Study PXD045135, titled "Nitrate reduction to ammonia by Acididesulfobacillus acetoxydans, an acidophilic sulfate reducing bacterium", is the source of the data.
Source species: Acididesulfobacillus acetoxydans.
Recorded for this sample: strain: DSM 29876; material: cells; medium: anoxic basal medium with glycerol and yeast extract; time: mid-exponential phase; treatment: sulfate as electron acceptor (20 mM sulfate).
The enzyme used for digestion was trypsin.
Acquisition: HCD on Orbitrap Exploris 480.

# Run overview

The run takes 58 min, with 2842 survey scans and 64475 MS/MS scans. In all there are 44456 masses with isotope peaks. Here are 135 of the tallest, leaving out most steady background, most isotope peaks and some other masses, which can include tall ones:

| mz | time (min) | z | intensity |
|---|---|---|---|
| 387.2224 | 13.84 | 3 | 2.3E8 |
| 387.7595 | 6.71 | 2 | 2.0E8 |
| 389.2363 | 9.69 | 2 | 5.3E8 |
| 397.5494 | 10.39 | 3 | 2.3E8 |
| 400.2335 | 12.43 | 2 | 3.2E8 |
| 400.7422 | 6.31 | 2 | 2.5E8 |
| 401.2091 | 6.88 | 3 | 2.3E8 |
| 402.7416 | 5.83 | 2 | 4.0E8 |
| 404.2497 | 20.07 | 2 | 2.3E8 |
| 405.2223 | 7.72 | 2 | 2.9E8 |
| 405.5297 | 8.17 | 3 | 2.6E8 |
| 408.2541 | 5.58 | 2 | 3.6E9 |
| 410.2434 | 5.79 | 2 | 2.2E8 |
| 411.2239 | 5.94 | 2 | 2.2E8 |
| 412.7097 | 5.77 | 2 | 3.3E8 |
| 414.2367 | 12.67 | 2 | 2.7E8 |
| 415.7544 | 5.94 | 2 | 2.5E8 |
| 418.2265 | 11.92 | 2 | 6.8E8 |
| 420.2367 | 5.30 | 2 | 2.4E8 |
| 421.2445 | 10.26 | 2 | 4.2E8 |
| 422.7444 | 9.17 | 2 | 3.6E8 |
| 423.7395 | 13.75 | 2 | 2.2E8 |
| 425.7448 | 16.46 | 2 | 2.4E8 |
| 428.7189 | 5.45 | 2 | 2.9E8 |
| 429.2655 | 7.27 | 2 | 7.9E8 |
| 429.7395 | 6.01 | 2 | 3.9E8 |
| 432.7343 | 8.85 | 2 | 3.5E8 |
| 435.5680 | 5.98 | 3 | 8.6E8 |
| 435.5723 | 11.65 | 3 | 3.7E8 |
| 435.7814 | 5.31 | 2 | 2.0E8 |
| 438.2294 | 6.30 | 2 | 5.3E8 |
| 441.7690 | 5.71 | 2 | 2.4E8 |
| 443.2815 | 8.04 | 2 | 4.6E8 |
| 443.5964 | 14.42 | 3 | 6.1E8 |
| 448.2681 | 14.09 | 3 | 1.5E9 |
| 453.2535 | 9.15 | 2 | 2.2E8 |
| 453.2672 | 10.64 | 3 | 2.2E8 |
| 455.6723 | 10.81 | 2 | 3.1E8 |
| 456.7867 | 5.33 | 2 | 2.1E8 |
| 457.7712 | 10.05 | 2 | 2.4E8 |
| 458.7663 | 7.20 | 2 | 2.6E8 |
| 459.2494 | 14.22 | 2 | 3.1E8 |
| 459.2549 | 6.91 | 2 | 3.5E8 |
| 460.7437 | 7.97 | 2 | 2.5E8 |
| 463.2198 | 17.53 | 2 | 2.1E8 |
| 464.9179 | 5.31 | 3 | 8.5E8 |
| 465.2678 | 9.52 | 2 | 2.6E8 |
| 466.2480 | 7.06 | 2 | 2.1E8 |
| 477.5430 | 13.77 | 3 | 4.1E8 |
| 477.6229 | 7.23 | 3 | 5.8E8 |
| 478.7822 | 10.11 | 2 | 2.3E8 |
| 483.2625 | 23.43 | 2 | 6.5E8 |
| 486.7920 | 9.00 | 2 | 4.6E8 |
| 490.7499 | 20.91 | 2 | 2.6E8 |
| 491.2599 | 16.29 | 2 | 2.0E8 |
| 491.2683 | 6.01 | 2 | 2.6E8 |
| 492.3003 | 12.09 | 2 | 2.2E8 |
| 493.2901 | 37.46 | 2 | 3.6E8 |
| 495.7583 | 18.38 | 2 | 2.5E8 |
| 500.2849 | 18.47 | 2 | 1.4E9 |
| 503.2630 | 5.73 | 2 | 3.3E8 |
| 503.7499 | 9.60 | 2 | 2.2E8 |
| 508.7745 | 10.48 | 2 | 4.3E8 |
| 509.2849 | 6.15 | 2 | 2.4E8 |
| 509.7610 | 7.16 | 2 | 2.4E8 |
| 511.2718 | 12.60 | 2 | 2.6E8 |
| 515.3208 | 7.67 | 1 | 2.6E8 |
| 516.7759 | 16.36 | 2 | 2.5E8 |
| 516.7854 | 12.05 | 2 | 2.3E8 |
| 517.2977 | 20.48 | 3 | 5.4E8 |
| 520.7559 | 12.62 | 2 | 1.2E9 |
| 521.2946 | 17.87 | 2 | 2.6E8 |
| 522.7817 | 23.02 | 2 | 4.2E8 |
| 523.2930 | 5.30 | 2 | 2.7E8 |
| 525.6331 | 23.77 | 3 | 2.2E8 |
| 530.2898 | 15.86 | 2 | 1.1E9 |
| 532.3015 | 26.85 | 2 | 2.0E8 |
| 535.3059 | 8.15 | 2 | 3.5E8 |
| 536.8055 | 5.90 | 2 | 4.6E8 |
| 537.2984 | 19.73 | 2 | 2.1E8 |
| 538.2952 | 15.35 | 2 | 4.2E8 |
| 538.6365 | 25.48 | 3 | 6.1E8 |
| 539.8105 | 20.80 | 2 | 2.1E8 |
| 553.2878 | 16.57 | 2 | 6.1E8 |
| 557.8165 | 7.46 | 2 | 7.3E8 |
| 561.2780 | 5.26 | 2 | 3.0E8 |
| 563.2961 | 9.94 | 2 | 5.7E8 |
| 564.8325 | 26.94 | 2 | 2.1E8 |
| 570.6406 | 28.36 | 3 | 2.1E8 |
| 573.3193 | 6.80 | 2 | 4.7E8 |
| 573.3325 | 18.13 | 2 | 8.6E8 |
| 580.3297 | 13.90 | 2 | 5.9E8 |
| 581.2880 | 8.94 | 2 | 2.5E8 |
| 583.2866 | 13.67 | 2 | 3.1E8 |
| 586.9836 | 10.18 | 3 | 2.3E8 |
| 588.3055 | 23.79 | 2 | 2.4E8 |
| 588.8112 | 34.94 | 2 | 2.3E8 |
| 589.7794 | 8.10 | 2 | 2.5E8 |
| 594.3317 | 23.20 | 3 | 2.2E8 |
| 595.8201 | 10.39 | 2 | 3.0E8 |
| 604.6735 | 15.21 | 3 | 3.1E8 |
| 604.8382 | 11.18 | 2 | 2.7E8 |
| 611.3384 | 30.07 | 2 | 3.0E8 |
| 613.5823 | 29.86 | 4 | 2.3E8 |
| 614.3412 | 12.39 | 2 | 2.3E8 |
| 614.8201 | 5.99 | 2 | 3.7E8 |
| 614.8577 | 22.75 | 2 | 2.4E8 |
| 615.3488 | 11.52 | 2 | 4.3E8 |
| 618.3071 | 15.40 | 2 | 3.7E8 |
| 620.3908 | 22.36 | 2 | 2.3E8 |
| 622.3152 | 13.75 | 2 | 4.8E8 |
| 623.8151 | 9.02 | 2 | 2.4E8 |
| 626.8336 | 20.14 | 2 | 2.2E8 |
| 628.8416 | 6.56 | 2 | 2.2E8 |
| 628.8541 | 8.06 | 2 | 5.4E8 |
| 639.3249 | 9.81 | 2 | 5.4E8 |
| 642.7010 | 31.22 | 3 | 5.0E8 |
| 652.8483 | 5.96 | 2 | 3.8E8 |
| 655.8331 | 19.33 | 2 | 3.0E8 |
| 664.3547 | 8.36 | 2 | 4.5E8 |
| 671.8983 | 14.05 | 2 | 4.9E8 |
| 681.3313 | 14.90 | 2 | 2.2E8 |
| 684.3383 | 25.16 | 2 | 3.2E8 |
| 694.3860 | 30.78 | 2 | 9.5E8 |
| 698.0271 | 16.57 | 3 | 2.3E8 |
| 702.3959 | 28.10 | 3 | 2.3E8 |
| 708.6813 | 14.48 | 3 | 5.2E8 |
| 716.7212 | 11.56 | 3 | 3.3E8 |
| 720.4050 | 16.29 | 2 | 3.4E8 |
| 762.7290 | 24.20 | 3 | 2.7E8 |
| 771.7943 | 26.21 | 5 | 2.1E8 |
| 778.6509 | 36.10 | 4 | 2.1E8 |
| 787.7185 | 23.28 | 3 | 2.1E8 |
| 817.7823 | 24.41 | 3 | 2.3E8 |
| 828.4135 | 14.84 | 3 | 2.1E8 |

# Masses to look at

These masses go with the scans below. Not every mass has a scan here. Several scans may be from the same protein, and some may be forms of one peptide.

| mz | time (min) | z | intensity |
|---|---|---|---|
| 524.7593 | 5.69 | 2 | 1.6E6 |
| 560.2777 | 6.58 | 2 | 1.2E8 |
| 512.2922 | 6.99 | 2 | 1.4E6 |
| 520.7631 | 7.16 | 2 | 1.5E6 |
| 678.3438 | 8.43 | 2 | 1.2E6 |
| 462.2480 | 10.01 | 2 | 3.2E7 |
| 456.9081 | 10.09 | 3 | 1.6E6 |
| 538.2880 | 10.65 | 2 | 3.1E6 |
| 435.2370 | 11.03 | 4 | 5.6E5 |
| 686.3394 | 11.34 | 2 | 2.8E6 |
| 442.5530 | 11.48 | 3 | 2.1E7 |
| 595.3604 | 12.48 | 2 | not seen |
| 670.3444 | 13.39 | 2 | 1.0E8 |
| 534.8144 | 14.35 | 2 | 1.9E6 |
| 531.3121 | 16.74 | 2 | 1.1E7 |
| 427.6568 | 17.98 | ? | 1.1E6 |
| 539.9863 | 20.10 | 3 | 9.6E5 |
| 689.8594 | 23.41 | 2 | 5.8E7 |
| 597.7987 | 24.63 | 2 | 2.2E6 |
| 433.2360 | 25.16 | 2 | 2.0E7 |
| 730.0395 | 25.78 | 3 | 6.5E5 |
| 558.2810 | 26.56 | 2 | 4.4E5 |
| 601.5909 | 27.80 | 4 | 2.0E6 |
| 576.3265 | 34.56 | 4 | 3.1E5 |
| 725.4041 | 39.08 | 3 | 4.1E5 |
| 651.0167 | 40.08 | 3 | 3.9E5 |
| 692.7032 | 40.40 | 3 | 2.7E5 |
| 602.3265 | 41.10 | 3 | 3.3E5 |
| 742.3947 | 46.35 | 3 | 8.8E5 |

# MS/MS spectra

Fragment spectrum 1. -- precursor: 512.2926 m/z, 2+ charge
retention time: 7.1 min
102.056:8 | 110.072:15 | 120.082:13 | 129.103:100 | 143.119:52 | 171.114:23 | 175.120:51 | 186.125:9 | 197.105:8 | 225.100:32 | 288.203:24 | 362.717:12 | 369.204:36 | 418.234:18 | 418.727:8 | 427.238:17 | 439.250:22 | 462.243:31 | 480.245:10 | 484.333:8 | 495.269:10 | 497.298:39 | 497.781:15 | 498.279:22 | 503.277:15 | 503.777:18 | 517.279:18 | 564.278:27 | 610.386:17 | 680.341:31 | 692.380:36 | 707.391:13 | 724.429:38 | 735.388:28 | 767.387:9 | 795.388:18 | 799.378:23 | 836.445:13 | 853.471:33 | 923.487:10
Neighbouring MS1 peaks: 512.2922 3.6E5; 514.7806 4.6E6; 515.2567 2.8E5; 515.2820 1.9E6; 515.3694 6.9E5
Interpreted peaks: {"y1+ +R": 175.120, "y3+ +GH": 369.204, "y4+ +K": 497.298, "y5+ +L": 610.386, "y6+ +N": 724.429, "y6++": 362.717, "y7+ +E": 853.471, "y7++": 427.238, "b2+ +GL": 171.114, "y6-NH3+": 707.391, "y7-NH3+": 836.445, "y7-H2O++": 418.234, "y7-NH3++": 418.727, "a2+": 143.119, "p-NH3++": 503.777, "int KG": 186.125, "Imm-E": 102.056, "Imm-H": 110.072}
Proposed sequence: GLENLKGHR
Estimated confidence: confident, 99%

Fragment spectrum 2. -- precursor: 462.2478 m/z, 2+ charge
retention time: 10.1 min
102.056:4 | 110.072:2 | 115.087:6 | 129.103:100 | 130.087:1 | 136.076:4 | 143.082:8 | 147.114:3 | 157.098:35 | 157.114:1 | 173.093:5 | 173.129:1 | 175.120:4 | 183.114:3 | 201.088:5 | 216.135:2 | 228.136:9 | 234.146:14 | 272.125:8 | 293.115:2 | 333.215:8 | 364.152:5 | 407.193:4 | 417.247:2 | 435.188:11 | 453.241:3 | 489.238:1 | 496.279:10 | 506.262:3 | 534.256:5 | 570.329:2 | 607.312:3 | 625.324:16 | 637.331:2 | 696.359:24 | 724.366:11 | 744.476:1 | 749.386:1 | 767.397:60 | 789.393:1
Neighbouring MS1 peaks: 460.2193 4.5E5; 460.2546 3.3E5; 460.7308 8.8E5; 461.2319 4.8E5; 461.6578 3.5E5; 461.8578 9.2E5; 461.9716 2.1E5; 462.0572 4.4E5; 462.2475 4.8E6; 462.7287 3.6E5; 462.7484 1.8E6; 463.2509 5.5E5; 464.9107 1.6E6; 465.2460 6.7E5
Interpreted peaks: {"y1+ +K": 147.114, "y2+ +S": 234.146, "y3+ +V": 333.215, "y4+ +Y": 496.279, "y5+ +E": 625.324, "y6+ +A": 696.359, "y7+ +A": 767.397, "b2+ +GV": 157.098, "b3+ +A": 228.136, "y1-NH3+": 130.087, "y2-H2O+": 216.135, "y5-H2O+": 607.312, "y7-H2O+": 749.386, "a2+": 129.103, "p-H2O++": 453.241, "int AA-CO": 115.087, "int AA": 143.082, "int AE-CO": 173.093, "int AE": 201.088, "int AAE": 272.125, "int EY": 293.115, "int AEY": 364.152, "int AAEY": 435.188, "Imm-E": 102.056, "Imm-Y": 136.076}
Proposed sequence: GVAAEYVSK
Estimated confidence: confident, 99%

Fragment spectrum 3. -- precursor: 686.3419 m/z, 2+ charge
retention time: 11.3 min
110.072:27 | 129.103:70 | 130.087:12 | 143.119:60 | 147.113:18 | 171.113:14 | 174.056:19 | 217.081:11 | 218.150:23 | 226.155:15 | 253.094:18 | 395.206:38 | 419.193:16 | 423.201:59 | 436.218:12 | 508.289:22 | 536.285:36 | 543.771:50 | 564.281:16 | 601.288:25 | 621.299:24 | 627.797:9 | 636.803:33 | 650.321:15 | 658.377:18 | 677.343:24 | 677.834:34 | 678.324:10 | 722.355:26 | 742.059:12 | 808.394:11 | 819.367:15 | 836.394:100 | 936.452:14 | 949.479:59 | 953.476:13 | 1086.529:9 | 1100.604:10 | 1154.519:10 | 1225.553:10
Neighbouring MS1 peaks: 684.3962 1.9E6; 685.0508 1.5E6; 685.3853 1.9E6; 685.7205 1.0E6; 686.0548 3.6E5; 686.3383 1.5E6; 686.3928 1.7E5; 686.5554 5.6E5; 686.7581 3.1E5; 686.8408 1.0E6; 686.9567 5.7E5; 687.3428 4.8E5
Interpreted peaks: {"y1+ +K": 147.113, "y2+ +A": 218.150, "y3+ +W[Dioxidation]": 436.218, "y4+ +Q": 564.281, "y5+ +G": 621.299, "y6+ +T": 722.355, "y7+ +N": 836.394, "y8+ +I": 949.479, "y9+ +H": 1086.529, "y9++": 543.771, "y10++ +D": 601.288, "y11++ +A": 636.803, "b2+ +VA": 171.113, "b4+ +DH": 423.201, "b5+ +I": 536.285, "b6+ +N": 650.321, "b8+ +TG": 808.394, "b9+ +Q": 936.452, "b10+ +W[Dioxidation]": 1154.519, "b11+ +A": 1225.553, "y1-H2O+": 129.103, "y1-NH3+": 130.087, "y3-NH3+": 419.193, "y7-NH3+": 819.367, "y11-H2O++": 627.797, "a2+": 143.119, "a4+": 395.206, "a5+": 508.289, "p-H2O++": 677.343, "p-NH3++": 677.834, "int DH": 253.094, "Imm-H": 110.072}
Proposed sequence: VADHINTGQW[Dioxidation]AK
Estimated confidence: fairly confident, 90%

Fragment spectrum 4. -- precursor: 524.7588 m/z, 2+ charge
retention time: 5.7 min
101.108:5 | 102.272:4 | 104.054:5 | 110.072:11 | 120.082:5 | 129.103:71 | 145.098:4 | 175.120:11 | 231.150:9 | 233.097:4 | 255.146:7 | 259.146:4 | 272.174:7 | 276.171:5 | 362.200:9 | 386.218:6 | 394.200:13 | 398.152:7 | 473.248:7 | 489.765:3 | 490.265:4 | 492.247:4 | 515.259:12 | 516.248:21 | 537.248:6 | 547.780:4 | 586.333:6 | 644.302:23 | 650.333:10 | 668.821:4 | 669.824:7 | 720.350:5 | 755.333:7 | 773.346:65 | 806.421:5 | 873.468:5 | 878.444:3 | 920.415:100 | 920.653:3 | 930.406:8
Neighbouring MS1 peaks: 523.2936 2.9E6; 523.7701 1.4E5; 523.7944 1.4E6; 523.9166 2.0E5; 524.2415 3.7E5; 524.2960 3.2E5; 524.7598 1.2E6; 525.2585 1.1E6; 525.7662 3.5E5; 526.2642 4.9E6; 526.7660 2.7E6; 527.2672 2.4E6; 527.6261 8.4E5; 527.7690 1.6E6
Interpreted peaks: {"y1+ +R": 175.120, "y2+ +P": 272.174, "y3+ +N": 386.218, "y4+ +E": 515.259, "y5+ +E": 644.302, "y6+ +E": 773.346, "y7+ +F": 920.415, "b2+ +KF": 276.171, "y2-NH3+": 255.146, "y6-H2O+": 755.333, "b2-NH3+": 259.146, "a1+": 101.108, "p-NH3++": 516.248, "Imm-F": 120.082}
Proposed sequence: KFEEENPR
Estimated confidence: confident, 99%

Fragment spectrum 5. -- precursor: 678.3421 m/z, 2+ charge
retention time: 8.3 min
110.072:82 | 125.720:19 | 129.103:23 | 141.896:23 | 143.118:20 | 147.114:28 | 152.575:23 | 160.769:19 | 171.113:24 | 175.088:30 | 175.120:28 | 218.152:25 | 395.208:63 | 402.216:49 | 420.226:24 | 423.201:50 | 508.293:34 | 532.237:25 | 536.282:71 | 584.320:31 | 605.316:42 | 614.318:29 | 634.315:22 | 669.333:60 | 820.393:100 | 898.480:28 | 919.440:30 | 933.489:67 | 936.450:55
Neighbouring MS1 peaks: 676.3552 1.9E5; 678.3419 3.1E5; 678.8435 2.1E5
Relative to scan 3, this peptide measures about 16.00 Da lighter. Shared peaks include scan 3's b2+, b4+, b5+, b9+, y1+ and y2+. Shifted by that mass: that scan's y3+ to 420.226, y7+ to 820.393, y8+ to 933.489.
Interpreted peaks: {"y1+ +K": 147.114, "y2+ +A": 218.152, "y3+ +W[Oxidation]": 420.226, "y5+ +GQ": 605.316, "y7+ +NT": 820.393, "y8+ +I": 933.489, "b2+ +VA": 171.113, "b4+ +DH": 423.201, "b5+ +I": 536.282, "b9+": 936.450, "y1-H2O+": 129.103, "y3-H2O+": 402.216, "b9-NH3+": 919.440, "a2+": 143.118, "a4+": 395.208, "a5+": 508.293, "p-H2O++": 669.333, "Imm-H": 110.072}
Proposed sequence: VADHINTGQW[Oxidation]AK
Estimated confidence: fairly confident, 90%

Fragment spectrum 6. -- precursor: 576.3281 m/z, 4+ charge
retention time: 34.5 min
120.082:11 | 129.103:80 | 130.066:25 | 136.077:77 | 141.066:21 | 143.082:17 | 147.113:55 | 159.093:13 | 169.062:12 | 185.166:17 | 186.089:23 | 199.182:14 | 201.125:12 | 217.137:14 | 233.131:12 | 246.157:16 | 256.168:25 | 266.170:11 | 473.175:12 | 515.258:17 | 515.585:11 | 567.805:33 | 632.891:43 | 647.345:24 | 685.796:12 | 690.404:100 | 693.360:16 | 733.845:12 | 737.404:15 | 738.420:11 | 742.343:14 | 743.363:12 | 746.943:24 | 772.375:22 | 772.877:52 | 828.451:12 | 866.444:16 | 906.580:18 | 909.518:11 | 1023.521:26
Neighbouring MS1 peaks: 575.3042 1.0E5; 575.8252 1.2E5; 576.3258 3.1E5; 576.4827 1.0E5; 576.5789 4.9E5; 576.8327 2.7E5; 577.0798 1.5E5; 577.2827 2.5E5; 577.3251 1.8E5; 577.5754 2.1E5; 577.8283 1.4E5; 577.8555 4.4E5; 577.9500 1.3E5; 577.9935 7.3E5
Interpreted peaks: {"y1+ +K": 147.113, "y8+": 906.580, "y12++": 632.891, "y13++ +D": 690.404, "y14++ +L": 746.943, "b2+ +AA": 143.082, "b3+ +L": 256.168, "b6+ +LYD": 647.345, "y1-H2O+": 129.103, "int TV": 201.125, "Imm-F": 120.082, "Imm-Y": 136.077}
Proposed sequence: AALLYDYLDGSTLFKGTVVKK
Estimated confidence: fairly confident, 90%

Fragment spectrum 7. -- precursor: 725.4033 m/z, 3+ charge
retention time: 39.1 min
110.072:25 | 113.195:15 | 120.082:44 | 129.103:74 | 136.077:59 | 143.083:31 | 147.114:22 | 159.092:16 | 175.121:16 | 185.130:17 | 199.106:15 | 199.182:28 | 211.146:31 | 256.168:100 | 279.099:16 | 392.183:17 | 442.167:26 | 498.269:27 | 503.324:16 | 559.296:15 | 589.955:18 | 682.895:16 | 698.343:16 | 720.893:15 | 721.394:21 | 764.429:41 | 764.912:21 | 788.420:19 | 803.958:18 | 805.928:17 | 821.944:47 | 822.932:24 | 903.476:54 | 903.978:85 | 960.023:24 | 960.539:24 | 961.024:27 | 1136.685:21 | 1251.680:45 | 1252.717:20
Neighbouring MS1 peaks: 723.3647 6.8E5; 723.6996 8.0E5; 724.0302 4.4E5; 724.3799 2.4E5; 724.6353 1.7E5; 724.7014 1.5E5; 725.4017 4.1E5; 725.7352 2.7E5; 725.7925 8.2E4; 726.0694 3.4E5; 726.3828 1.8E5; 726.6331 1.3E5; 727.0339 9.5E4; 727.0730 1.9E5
Compared with scan 6, the neutral mass is about 128.10 Da lighter. The peaks in common include that scan's b2+, b3+ and y1+. Moved by the same mass, divided by the ion's charge: scan 6's y14++ to 682.895 (y13++ here).
Interpreted peaks: {"y1+ +K": 147.114, "y5+": 503.324, "y11+": 1136.685, "y13++ +LD": 682.895, "y14++ +Y": 764.429, "y15++ +D": 821.944, "y16++ +Y": 903.476, "y17++ +L": 960.023, "b2+ +AA": 143.083, "b3+ +L": 256.168, "y1-H2O+": 129.103, "int AL": 185.130, "int YD": 279.099, "int LYD": 392.183, "int YDY": 442.167, "Imm-F": 120.082, "Imm-Y": 136.077, "y16++ M+1": 903.978}
Proposed sequence: AALLYDYLDGSTLFKGTVVK
Estimated confidence: confident, 99%

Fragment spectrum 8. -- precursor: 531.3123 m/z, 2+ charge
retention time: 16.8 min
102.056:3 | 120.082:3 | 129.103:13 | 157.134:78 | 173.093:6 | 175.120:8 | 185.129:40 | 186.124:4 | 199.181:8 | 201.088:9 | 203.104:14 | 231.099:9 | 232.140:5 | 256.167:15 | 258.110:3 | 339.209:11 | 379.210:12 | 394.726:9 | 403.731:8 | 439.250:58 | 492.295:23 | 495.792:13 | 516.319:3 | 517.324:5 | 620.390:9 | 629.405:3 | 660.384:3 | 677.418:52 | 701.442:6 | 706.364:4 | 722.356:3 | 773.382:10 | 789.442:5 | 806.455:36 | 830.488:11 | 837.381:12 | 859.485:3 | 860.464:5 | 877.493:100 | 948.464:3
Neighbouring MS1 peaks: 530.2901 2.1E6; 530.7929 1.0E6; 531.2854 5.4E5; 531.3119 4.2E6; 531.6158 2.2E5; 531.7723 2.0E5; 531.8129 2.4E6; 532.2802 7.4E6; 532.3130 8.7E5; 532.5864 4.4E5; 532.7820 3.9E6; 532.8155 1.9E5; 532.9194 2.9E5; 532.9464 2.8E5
Interpreted peaks: {"y1+ +R": 175.120, "y2+ +G": 232.140, "y3+ +F": 379.210, "y4+ +L": 492.295, "y5+ +K": 620.390, "y6+ +G": 677.418, "y6++": 339.209, "y7+ +E": 806.455, "y7++": 403.731, "y8+ +A": 877.493, "y8++": 439.250, "y9++ +I": 495.792, "b2+ +AI": 185.129, "b3+ +A": 256.167, "b8+": 830.488, "y6-NH3+": 660.384, "y7-H2O++": 394.726, "y8-H2O+": 859.485, "y8-NH3+": 860.464, "a2+": 157.134, "int AE-CO": 173.093, "int GK": 186.124, "int AE": 201.088, "int AEG": 258.110, "Imm-E": 102.056, "Imm-F": 120.082}
Proposed sequence: AIAEGKLFGR
Estimated confidence: confident, 99%

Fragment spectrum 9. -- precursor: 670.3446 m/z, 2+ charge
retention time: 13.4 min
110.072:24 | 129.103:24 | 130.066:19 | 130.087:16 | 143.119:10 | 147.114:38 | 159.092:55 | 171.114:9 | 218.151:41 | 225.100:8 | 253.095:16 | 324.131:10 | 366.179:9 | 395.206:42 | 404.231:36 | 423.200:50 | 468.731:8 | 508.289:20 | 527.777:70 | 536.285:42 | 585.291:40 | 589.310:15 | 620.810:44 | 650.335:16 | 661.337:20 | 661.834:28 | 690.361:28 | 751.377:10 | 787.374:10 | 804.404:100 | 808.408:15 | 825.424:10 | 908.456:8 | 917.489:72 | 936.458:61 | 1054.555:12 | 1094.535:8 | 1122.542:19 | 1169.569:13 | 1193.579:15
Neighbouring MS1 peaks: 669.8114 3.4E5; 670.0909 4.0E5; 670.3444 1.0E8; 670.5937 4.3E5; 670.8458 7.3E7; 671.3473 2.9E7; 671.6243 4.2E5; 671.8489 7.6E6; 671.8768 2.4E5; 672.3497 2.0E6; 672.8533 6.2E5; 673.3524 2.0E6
Against scan 5, the neutral mass is about 15.99 Da lighter. The peaks in common include that scan's b2+, b4+, b5+, b9+, y1+ and y2+. Moved by the same mass: scan 5's y3+ to 404.231, y5+ to 589.310, y7+ to 804.404, y8+ to 917.489.
Interpreted peaks: {"y1+ +K": 147.114, "y2+ +A": 218.151, "y3+ +W": 404.231, "y5+ +GQ": 589.310, "y6+ +T": 690.361, "y7+ +N": 804.404, "y8+ +I": 917.489, "y9+ +H": 1054.555, "y9++": 527.777, "y10+ +D": 1169.569, "y10++": 585.291, "y11++ +A": 620.810, "b2+ +VA": 171.114, "b4+ +DH": 423.200, "b5+ +I": 536.285, "b6+ +N": 650.335, "b7+ +T": 751.377, "b9+ +GQ": 936.458, "b9++": 468.731, "b10+ +W": 1122.542, "b11+ +A": 1193.579, "y1-H2O+": 129.103, "y1-NH3+": 130.087, "y7-NH3+": 787.374, "a2+": 143.119, "a4+": 395.206, "a5+": 508.289, "p-H2O++": 661.337, "p-NH3++": 661.834, "int DH-CO": 225.100, "int DH": 253.095, "int ADH": 324.131, "int DHI": 366.179, "Imm-H": 110.072, "Imm-W": 159.092}
Proposed sequence: VADHINTGQWAK
Estimated confidence: confident, 99%

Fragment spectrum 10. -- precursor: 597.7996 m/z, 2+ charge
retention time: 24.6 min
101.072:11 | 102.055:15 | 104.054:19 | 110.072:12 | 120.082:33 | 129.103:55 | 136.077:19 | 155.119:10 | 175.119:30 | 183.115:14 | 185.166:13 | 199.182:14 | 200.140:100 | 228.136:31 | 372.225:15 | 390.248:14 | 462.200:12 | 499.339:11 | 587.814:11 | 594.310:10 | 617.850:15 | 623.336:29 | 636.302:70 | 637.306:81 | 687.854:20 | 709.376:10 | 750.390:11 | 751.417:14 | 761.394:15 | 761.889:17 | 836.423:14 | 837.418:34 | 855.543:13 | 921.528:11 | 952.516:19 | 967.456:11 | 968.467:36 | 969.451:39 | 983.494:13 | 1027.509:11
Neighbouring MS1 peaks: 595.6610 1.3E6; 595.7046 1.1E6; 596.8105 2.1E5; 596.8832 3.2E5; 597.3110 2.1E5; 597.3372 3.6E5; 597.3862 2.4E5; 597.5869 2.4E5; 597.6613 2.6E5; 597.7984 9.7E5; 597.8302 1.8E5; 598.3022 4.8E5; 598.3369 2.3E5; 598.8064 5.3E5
Interpreted peaks: {"y5+": 636.302, "y7+ +SI": 836.423, "y8+ +M": 967.456, "b2+ +NL": 228.136, "y1-H2O+": 129.103, "a2+": 200.140, "Imm-M": 104.054, "Imm-Y": 136.077}
Proposed sequence: NLMSIPDNYK
Estimated confidence: fairly confident, 90%

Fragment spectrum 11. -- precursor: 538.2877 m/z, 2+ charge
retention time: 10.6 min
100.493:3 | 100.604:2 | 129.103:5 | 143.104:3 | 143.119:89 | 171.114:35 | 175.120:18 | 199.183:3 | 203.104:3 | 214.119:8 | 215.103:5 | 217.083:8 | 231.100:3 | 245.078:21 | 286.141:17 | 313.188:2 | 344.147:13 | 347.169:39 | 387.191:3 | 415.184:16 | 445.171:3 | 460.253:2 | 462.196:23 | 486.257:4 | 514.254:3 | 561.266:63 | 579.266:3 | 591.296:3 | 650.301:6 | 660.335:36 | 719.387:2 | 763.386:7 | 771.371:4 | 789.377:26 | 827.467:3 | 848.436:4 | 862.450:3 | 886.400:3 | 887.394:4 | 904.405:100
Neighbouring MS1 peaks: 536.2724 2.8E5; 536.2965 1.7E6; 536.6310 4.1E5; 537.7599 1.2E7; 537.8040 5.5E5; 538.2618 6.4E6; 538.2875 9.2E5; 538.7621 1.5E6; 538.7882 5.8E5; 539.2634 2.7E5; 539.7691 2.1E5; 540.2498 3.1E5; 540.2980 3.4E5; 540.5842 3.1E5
Interpreted peaks: {"y5+": 579.266, "y6+ +A": 650.301, "y7+ +I": 763.386, "y8+ +V": 862.450, "b2+ +VN": 214.119, "b3+ +V": 313.188, "y1-H2O+": 129.103}
Proposed sequence: VNVIATSEDK
Estimated confidence: fairly confident, 90%
Likely also present: AVDEVVDGDR (2+, m/z 537.76): b2+ 171.114, y1+ 175.120, b3+ 286.141, y3+ 347.169, b4+ 415.184, y4+ 462.196, b5+ 514.254, y5+ 561.266, y6+ 660.335, y7+ 789.377, y8+ 904.405

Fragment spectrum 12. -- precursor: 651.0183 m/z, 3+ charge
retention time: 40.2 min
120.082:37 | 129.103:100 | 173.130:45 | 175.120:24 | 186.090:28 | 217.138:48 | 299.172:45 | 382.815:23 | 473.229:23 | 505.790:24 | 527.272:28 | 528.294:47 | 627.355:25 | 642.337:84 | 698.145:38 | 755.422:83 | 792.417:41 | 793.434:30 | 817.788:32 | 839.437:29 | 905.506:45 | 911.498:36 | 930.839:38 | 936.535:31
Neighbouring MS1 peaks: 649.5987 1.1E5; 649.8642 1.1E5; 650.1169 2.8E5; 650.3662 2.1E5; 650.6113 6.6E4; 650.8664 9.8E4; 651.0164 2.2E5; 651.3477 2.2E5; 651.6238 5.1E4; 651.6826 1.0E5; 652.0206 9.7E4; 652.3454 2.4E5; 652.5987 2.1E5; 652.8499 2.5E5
Interpreted peaks: {"y1+ +R": 175.120, "y5+": 528.294, "y6+ +N": 642.337, "y7+ +I": 755.422, "b2+ +AN": 186.090, "b3+ +L": 299.172, "b8+": 911.498}
Proposed sequence: ANLLEEIQEGVINGQAPR
Estimated confidence: fairly confident, 90%

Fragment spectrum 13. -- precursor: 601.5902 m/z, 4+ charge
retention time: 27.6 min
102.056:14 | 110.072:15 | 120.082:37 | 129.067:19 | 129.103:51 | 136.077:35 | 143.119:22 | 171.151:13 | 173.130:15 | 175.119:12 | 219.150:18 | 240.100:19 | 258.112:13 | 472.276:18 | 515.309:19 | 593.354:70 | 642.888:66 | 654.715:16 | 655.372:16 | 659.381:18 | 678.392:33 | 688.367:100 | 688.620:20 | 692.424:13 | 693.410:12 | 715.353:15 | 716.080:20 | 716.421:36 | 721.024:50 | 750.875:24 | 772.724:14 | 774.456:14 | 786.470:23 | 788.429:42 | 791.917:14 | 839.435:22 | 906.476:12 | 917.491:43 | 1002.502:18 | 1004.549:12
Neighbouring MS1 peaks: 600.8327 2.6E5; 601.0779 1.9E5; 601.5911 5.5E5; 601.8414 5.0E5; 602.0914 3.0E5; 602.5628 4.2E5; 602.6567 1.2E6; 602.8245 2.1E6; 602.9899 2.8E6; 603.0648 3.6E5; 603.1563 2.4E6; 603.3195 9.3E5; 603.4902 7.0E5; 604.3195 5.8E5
Interpreted peaks: {"y1+ +R": 175.119, "y6+": 659.381, "y7+ +E": 788.429, "y9++ +LK": 515.309, "y11++ +GV": 593.354, "y12++ +V": 642.888, "y13++ +V": 692.424, "y18+++": 654.715, "y19+++ +A": 678.392, "y20+++ +L": 716.080, "b2+ +EQ": 258.112, "b2-H2O+": 240.100, "b8-H2O+": 839.435, "b9-H2O+": 1002.502, "a1+": 102.056, "int GA": 129.067, "Imm-Y": 136.077, "y20+++ M+1": 716.421}
Proposed sequence: EQLATDKAYVVGVLKEGAEKVR
Estimated confidence: fairly confident, 90%

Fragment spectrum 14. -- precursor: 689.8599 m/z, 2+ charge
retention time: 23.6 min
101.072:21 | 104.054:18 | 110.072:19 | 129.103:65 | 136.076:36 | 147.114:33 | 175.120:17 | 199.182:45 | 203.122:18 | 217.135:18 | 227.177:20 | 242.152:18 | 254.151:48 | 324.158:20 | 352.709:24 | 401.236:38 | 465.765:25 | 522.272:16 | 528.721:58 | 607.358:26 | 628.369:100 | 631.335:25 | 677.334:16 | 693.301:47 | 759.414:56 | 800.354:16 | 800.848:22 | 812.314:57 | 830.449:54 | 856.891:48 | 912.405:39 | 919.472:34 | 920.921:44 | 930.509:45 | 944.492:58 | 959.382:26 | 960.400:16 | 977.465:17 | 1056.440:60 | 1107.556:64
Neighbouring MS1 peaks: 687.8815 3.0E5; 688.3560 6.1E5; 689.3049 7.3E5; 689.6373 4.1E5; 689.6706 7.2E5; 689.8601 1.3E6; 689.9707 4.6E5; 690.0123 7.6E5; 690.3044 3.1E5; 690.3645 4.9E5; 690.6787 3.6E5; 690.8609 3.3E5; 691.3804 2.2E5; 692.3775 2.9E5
Interpreted peaks: {"y1+ +K": 147.114, "y6+": 628.369, "y7+ +M": 759.414, "y8+ +A": 830.449, "y9+ +N": 944.492, "y10+ +Y": 1107.556, "y1-H2O+": 129.103, "b3-H2O+": 254.151, "Imm-M": 104.054, "Imm-Y": 136.076}
Proposed sequence: ASIYNAMPVEGVK
Estimated confidence: confident, 99%

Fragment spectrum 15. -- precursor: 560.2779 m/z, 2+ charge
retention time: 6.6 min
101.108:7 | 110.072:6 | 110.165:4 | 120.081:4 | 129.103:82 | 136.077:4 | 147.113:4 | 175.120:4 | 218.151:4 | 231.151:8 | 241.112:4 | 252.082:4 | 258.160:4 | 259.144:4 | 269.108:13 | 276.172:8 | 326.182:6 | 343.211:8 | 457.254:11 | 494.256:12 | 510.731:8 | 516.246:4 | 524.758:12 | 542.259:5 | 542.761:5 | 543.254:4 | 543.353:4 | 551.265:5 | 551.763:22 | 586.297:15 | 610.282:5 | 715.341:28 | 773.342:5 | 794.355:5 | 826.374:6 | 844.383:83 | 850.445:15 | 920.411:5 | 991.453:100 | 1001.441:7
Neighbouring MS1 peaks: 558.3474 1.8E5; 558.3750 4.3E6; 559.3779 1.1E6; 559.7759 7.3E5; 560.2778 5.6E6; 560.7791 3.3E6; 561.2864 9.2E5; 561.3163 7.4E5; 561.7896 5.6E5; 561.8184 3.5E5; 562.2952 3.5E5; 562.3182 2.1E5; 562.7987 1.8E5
Against scan 4, the neutral mass is about 71.04 Da heavier. Shared peaks include that scan's b2+. Moved by the same mass: scan 4's y2+ to 343.211 (y3+ here), y3+ to 457.254 (y4+ here), y4+ to 586.297 (y5+ here), y5+ to 715.341 (y6+ here), y6+ to 844.383 (y7+ here).
Interpreted peaks: {"y3+ +PRA": 343.211, "y4+ +N": 457.254, "y5+ +E": 586.297, "y6+ +E": 715.341, "y7+ +E": 844.383, "y8+ +F": 991.453, "b2+ +KF": 276.172, "y3-NH3+": 326.182, "y7-H2O+": 826.374, "b2-H2O+": 258.160, "b2-NH3+": 259.144, "b4-H2O+": 516.246, "a1+": 101.108, "p-NH3++": 551.763, "Imm-F": 120.081}
Proposed sequence: KFEEENPRA
Estimated confidence: confident, 99%

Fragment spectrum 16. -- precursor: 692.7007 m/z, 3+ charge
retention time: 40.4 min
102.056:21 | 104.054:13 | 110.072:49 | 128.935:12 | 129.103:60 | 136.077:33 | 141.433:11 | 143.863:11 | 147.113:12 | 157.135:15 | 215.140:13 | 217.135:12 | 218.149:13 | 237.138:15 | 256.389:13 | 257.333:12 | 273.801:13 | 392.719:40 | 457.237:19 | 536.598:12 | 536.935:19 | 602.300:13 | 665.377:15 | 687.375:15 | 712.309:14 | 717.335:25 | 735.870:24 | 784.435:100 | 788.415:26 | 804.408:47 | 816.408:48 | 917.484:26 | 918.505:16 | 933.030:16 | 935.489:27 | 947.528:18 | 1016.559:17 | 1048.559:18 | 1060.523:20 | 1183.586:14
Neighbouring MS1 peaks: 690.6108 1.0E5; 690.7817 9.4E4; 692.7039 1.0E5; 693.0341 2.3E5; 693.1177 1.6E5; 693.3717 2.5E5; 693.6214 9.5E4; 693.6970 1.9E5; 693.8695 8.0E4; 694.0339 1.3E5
Interpreted peaks: {"y1+ +K": 147.113, "y2+ +A": 218.149, "y8+": 804.408, "y9+ +I": 917.484, "y10+ +V": 1016.559, "b6+": 717.335, "b7+ +V": 816.408, "b8++ +P": 457.237, "b9+ +F": 1060.523, "y1-H2O+": 129.103, "b14-NH3++": 735.870, "Imm-E": 102.056, "Imm-M": 104.054}
Proposed sequence: DRSLMNVPFVIGSAELEAK
Estimated confidence: fairly confident, 90%

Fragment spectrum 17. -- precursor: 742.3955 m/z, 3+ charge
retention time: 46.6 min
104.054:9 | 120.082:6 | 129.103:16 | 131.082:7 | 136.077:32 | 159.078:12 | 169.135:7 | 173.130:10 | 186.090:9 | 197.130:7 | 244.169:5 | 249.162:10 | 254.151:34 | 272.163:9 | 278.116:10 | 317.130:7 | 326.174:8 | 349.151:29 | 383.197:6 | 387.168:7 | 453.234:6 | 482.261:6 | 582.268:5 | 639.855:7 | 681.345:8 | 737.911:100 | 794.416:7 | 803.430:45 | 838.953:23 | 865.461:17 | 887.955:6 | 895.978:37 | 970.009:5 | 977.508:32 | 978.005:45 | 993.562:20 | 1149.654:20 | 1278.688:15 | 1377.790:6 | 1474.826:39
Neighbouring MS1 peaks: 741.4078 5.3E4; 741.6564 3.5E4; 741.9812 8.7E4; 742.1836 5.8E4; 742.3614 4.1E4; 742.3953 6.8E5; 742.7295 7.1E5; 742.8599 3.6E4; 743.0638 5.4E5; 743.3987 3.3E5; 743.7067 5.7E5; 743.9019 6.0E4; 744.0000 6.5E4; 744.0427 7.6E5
Interpreted peaks: {"y3+ +FMR": 453.234, "y4+ +E": 582.268, "y5+ +V": 681.345, "y6+ +L": 794.416, "y7+ +A": 865.461, "y8+ +K": 993.562, "y10+ +GV": 1149.654, "y11+ +E": 1278.688, "y11++": 639.855, "y12+ +V": 1377.790, "y13+ +P": 1474.826, "y13++": 737.911, "y14++ +M": 803.430, "y15++ +A": 838.953, "y16++ +N": 895.978, "y17++ +Y": 977.508, "b2+ +AS": 159.078, "b3+ +I": 272.163, "b3-H2O+": 254.151, "a2+": 131.082, "a3+": 244.169, "int PV-CO": 169.135, "int NA": 186.090, "int PV": 197.130, "int YN": 278.116, "int NAM": 317.130, "int PVE": 326.174, "int YNA": 349.151, "int PVEG": 383.197, "int PVEGV": 482.261, "Imm-M": 104.054, "Imm-F": 120.082, "Imm-Y": 136.077, "y17++ M+1": 978.005}
Proposed sequence: ASIYNAMPVEGVKALVEFMR
Estimated confidence: confident, 99%

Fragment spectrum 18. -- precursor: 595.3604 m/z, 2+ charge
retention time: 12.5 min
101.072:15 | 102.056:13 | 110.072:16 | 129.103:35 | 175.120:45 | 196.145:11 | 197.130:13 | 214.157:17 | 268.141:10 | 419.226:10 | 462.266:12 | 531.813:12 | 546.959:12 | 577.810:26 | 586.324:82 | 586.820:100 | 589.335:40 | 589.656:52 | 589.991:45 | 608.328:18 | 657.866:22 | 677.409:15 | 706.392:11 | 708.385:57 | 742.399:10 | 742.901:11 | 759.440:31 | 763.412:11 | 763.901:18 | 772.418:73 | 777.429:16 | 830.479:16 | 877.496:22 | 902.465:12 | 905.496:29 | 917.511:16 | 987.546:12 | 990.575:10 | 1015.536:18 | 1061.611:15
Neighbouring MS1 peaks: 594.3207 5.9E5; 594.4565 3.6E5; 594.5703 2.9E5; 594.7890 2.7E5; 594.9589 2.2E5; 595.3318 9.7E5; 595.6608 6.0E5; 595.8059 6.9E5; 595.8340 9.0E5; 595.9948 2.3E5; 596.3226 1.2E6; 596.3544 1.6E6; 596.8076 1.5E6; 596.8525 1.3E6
Compared with scan 8, the neutral mass is about 128.10 Da heavier. Recurring here: that scan's y1+, y6+ and y8+.
Interpreted peaks: {"y1+ +R": 175.120, "y6+": 677.409, "y8+ +AE": 877.496, "y9+ +I": 990.575, "y10+ +A": 1061.611, "Imm-E": 102.056}
Proposed sequence: KAIAEGKLFGR
Estimated confidence: fairly confident, 90%

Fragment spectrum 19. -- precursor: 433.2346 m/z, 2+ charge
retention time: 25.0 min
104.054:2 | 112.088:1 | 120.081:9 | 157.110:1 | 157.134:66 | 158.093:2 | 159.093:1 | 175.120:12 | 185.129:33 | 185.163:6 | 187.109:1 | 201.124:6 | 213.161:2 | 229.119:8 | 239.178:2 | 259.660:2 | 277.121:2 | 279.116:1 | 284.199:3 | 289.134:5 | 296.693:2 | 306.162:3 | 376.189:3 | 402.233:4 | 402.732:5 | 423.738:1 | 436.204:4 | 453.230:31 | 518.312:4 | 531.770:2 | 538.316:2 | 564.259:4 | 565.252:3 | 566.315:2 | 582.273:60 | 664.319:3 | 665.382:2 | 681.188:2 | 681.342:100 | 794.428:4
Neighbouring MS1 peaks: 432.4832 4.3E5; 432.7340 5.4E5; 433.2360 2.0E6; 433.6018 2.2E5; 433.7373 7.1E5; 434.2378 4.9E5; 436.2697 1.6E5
Relative to scan 17, the neutral mass is about 1359.71 Da lighter. Recurring here: that scan's y3+, y4+, y5+ and y6+.
Interpreted peaks: {"y1+ +R": 175.120, "y2+ +M": 306.162, "y3+ +F": 453.230, "y4+ +E": 582.273, "y5+ +V": 681.342, "y6+ +L": 794.428, "b2+ +AL": 185.129, "b3+ +V": 284.199, "y1-H2O+": 157.110, "y1-NH3+": 158.093, "y2-NH3+": 289.134, "y3-NH3+": 436.204, "y4-H2O+": 564.259, "y4-NH3+": 565.252, "y5-NH3+": 664.319, "a2+": 157.134, "int VE-CO": 201.124, "int LV": 213.161, "int VE": 229.119, "int EF": 277.121, "int FM": 279.116, "int VEF": 376.189, "Imm-M": 104.054, "Imm-R-NH3": 112.088, "Imm-F": 120.081}
Proposed sequence: ALVEFMR
Estimated confidence: confident, 99%

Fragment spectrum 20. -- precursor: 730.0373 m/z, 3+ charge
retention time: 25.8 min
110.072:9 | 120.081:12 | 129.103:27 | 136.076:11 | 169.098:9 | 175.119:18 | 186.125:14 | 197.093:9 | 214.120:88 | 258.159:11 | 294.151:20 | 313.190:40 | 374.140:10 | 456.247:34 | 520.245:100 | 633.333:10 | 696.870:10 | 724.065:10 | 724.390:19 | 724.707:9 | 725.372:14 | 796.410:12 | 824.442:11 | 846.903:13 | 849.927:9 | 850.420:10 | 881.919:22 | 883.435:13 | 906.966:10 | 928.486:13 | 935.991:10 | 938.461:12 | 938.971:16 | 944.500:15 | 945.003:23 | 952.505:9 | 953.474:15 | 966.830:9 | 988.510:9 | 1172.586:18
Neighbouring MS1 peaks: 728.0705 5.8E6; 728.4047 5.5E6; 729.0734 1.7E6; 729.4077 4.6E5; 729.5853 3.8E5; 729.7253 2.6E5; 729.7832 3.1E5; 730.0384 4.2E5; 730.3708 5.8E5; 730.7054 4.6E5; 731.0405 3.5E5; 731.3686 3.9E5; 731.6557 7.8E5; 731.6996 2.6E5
Interpreted peaks: {"y2+ +M[Oxidation]K": 294.151, "y4+ +PE": 520.245, "y5+ +I": 633.333, "y6+ +Y": 796.410, "y7+ +S": 883.435, "y15++": 881.919, "y16++ +I": 938.461, "b2+ +VN": 214.120, "b3+ +V": 313.190, "b13++": 696.870, "y1-H2O+": 129.103, "y4-CH4SO+": 456.247, "y15-CH4SO++": 849.927, "b2-NH3+": 197.093, "b17-H2O++": 938.971, "a2+": 186.125, "int PEM[Oxidation]": 374.140, "Imm-F": 120.081, "Imm-Y": 136.076}
Proposed sequence: VNVIATSEDKTFSYIPEM[Oxidation]K
Estimated confidence: fairly confident, 90%

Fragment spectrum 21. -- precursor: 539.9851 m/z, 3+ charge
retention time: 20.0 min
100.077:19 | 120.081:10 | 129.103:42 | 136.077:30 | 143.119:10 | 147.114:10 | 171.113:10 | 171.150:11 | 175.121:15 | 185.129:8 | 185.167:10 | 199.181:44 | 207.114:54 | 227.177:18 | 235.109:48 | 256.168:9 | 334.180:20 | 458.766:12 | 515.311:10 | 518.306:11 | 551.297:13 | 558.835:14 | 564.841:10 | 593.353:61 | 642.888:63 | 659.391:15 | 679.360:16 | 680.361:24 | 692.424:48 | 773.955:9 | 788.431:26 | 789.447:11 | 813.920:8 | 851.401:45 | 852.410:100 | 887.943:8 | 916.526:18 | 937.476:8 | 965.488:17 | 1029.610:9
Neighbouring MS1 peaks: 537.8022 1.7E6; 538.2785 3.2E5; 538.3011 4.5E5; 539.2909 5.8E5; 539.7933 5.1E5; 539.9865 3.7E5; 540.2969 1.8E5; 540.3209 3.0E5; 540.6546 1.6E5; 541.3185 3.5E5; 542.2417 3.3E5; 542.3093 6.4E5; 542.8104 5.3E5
Compared with scan 13, the neutral mass is about 785.40 Da lighter. Recurring here: that scan's y1+, y6+, y7+, y9++, y11++, y12++ and y13++.
Interpreted peaks: {"y1+ +R": 175.121, "y6+": 659.391, "y7+ +E": 788.431, "y8+ +K": 916.526, "y8++": 458.766, "y9+ +L": 1029.610, "y9++": 515.311, "y10++ +V": 564.841, "y11++ +G": 593.353, "y12++ +V": 642.888, "y13++ +V": 692.424, "y14++ +Y": 773.955, "b2+ +AY": 235.109, "b3+ +V": 334.180, "a2+": 207.114, "int VVG": 256.168, "Imm-Y": 136.077}
Proposed sequence: AYVVGVLKEGAEKVR
Estimated confidence: confident, 99%

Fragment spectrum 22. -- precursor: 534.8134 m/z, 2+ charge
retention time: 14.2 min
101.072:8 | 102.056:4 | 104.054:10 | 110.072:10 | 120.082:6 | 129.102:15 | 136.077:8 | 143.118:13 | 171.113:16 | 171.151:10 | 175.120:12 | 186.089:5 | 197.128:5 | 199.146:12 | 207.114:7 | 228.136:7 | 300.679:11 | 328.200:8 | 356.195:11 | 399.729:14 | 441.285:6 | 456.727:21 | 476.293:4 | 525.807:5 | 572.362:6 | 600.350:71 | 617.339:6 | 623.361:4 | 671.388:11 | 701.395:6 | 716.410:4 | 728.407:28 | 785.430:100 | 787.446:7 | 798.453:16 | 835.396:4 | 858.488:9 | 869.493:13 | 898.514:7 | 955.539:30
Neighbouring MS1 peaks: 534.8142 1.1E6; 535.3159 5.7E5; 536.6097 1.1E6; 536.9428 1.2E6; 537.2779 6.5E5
Interpreted peaks: {"y1+ +R": 175.120, "y5+": 600.350, "y5++": 300.679, "y6+ +A": 671.388, "y7+ +G": 728.407, "y8+ +G": 785.430, "y9+ +I": 898.514, "y10+ +G": 955.539, "b2+ +IG": 171.113, "y7-NH3++": 356.195, "a2+": 143.118, "p-H2O++": 525.807, "int GGA": 186.089, "int PV": 197.128, "int GIG": 228.136, "Imm-Q": 101.072}
Proposed sequence: IGIGGAPVTQR
Estimated confidence: confident, 99%

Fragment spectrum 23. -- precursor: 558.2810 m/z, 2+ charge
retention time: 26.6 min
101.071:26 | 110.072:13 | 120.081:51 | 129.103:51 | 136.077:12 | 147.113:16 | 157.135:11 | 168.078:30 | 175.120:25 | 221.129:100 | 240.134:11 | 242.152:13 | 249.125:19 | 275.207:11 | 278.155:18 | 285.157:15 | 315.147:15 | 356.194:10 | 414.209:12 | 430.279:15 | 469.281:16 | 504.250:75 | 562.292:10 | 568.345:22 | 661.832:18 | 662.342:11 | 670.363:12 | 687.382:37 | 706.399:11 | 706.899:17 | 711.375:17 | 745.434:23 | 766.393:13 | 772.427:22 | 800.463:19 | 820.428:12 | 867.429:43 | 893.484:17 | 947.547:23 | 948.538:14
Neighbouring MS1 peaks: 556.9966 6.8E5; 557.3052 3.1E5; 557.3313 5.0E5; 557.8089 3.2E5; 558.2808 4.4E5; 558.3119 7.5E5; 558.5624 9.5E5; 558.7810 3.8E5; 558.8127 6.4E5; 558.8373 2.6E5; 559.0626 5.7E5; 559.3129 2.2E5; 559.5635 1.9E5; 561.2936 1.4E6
Interpreted peaks: {"y1+ +K": 147.113, "y2+ +M": 278.155, "y4+ +PE": 504.250, "y7+ +SYI": 867.429, "b2+ +TF": 249.125, "y1-H2O+": 129.103, "a2+": 221.129, "Imm-F": 120.081, "Imm-Y": 136.077}
Proposed sequence: TFSYIPEMK
Estimated confidence: confident, 98%
Likely also present: LAGGVAVIQVGAATETEMKEKK (4+, m/z 558.31): b3+ 242.152, y2+ 275.207, b6+ 469.281, b7+ 568.345, y7+ 893.484

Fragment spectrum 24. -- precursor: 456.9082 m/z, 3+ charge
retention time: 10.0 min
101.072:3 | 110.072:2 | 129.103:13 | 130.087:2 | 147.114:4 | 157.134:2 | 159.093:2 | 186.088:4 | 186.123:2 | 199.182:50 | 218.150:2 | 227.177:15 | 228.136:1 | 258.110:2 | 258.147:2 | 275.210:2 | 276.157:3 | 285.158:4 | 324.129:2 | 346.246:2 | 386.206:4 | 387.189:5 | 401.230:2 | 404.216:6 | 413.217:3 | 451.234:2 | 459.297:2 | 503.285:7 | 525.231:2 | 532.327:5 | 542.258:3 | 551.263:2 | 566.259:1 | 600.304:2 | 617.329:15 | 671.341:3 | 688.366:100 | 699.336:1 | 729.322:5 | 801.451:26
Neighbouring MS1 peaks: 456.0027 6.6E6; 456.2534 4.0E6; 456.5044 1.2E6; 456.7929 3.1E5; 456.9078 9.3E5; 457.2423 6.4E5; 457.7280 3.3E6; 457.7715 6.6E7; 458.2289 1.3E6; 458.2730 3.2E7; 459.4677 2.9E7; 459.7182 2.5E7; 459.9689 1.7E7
Interpreted peaks: {"y1+ +K": 147.114, "y2+ +K": 275.210, "y3+ +A": 346.246, "y4+ +W": 532.327, "b3+ +ADH": 324.129, "b5+ +IN": 551.263, "y1-H2O+": 129.103, "y1-NH3+": 130.087, "p-NH3+++": 451.234, "Imm-Q": 101.072, "Imm-H": 110.072, "Imm-W": 159.093}
Proposed sequence: ADHINTGQWAKK
Estimated confidence: fairly confident, 90%

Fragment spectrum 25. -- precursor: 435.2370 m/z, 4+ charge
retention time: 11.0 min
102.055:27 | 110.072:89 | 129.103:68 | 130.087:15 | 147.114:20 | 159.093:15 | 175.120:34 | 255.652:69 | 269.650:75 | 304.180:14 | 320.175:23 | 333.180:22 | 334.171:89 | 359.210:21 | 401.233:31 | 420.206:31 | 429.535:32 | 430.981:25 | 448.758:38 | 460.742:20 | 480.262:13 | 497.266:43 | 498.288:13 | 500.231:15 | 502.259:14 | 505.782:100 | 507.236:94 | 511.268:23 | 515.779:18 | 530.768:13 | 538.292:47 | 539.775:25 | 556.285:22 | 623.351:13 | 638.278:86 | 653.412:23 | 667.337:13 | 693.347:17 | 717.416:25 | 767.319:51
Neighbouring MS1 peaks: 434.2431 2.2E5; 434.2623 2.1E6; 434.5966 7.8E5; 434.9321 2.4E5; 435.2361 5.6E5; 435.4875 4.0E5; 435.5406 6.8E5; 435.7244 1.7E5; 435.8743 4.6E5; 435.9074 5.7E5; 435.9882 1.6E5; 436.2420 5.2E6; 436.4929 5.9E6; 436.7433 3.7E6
Interpreted peaks: {"y1+ +K": 147.114, "y6+": 717.416, "y6++": 359.210, "b5+": 556.285, "b6+ +H": 693.347, "b8++ +IN": 460.742, "b9++ +T": 511.268, "b10++ +G": 539.775, "y1-H2O+": 129.103, "y1-NH3+": 130.087, "b9-H2O++": 502.259, "b10-H2O++": 530.768, "p-NH3++++": 430.981, "Imm-H": 110.072, "Imm-W": 159.093}
Proposed sequence: NRVADHINTGQWAKK
Estimated confidence: fairly confident, 90%
Likely also present: RFPHEMSGGMR (3+, m/z 435.54): y1+ 175.120, b2+ 304.180, b3+ 401.233, y4+ 420.206, y5+ 507.236, b4+ 538.292, y6+ 638.278, b5+ 667.337, y7+ 767.319

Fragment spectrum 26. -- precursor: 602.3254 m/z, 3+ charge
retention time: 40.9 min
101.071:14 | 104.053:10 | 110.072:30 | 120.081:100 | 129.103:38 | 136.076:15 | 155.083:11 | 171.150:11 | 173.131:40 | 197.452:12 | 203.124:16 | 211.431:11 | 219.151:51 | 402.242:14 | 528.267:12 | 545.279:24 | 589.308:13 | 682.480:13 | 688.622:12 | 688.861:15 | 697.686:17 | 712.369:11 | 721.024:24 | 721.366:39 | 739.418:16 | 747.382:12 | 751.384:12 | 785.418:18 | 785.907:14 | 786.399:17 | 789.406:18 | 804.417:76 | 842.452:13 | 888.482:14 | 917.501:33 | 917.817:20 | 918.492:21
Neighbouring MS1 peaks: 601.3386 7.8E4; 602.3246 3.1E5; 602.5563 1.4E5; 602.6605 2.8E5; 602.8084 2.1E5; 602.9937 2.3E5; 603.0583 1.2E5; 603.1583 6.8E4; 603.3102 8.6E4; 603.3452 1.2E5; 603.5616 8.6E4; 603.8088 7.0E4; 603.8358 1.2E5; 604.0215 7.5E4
Compared with scan 16, the neutral mass is about 271.13 Da lighter. Recurring here: that scan's y8+ and y9+. Moved by the same mass: that scan's b7+ to 545.279 (b5+ here), b9+ to 789.406 (b7+ here).
Interpreted peaks: {"y5+": 589.308, "y7+ +SA": 747.382, "y8+ +G": 804.417, "y9+ +I": 917.501, "b5+": 545.279, "b7+ +PF": 789.406, "b8+ +V": 888.482, "y1-H2O+": 129.103, "y8-H2O+": 786.399, "a2+": 173.131, "Imm-M": 104.053, "Imm-F": 120.081}
Proposed sequence: SLMNVPFVIGSAELEAK
Estimated confidence: fairly confident, 90%

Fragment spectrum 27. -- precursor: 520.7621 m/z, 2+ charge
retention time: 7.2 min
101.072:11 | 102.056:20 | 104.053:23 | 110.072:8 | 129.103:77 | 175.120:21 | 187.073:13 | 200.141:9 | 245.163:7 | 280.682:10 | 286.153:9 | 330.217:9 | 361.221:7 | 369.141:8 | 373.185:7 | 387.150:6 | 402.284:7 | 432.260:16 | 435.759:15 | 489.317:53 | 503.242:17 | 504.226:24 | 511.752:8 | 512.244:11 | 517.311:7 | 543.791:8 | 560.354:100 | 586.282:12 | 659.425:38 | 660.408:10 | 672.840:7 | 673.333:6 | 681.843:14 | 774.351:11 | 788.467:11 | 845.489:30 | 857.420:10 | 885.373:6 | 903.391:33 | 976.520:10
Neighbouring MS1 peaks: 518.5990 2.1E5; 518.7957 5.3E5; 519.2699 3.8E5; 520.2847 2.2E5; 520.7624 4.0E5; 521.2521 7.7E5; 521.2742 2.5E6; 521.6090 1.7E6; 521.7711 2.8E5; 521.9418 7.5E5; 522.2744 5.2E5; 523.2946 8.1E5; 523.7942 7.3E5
Interpreted peaks: {"y1+ +R": 175.120, "y4+ +LTQ": 517.311, "b3+ +[Acetyl]-TEN": 387.150, "y2-NH3+": 286.153, "b3-H2O+": 369.141, "p-H2O++": 511.752, "p-NH3++": 512.244, "Imm-Q": 101.072, "Imm-E": 102.056, "Imm-H": 110.072}
Proposed sequence: [Acetyl]-TENHLTQR
Estimated confidence: fairly confident, 90%
Likely also present: AKEEQMGEVASVRK (3+, m/z 521.27): b2+ 200.141, y3+ 402.284, y4+ 489.317, y5+ 560.354, b5+ 586.282, y7+ 788.467, y8+ 845.489, b8+ 903.391, y9+ 976.520

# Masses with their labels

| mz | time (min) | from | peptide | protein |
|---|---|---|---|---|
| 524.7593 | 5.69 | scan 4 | KFEEENPR | serC |
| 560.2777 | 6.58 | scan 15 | KFEEENPRA | serC |
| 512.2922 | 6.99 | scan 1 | GLENLKGHR | serC |
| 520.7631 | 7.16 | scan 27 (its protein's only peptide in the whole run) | [Acetyl]-TENHLTQR | Uncharacterized protein (A0A8S0X5E2) (rests on one peptide) |
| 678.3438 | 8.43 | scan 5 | VADHINTGQW[Oxidation]AK | serC |
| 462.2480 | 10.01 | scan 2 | GVAAEYVSK | trpS |
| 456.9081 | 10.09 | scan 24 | ADHINTGQWAKK | serC |
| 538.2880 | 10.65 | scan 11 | VNVIATSEDK | serC |
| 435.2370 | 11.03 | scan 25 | NRVADHINTGQWAKK | serC |
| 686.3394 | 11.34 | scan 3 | VADHINTGQW[Dioxidation]AK | serC |
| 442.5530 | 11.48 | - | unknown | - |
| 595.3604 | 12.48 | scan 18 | KAIAEGKLFGR | serC |
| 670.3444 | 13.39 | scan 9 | VADHINTGQWAK | serC |
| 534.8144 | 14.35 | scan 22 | IGIGGAPVTQR | Cobalamin (Vitamin B12)-binding domain protein (A0A8S0W1L1) |
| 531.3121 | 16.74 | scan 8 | AIAEGKLFGR | serC |
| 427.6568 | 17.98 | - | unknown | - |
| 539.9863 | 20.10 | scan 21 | AYVVGVLKEGAEKVR | trpS |
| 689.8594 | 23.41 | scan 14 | ASIYNAMPVEGVK | serC |
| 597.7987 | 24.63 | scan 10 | NLMSIPDNYK | serC |
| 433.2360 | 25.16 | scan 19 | ALVEFMR | serC |
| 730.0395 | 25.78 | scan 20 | VNVIATSEDKTFSYIPEM[Oxidation]K | serC |
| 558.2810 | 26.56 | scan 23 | TFSYIPEMK | serC |
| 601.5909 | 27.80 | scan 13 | EQLATDKAYVVGVLKEGAEKVR | trpS |
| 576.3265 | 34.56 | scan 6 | AALLYDYLDGSTLFKGTVVKK | serC |
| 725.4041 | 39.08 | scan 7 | AALLYDYLDGSTLFKGTVVK | serC |
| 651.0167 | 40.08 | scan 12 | ANLLEEIQEGVINGQAPR | Cobalamin (Vitamin B12)-binding domain protein (A0A8S0W1L1) |
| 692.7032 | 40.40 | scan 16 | DRSLMNVPFVIGSAELEAK | serC |
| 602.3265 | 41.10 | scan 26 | SLMNVPFVIGSAELEAK | serC |
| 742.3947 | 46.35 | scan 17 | ASIYNAMPVEGVKALVEFMR | serC |

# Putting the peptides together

- Scans 1, 3, 4, 5, 6, 7, 8, 9, 10, 11, 14, 15, 16, 17, 18, 19, 20, 23, 24, 25 and 26: 19 peptides of Phosphoserine aminotransferase (serC, A0A8S0XUR1). These scans cover residues 56-65, 87-130, 268-307, 316-324 and 331-359 of its 359 residues.
- Scans 2, 13 and 21: 3 peptides of Tryptophan--tRNA ligase (trpS, A0A8S0XAT2). These scans cover residues 282-312 of its 324 residues.
- Scans 12 and 22: 2 peptides of Cobalamin (Vitamin B12)-binding domain protein (DEACI_0101, A0A8S0W1L1). These scans cover residues 2-19 and 175-185 of its 212 residues.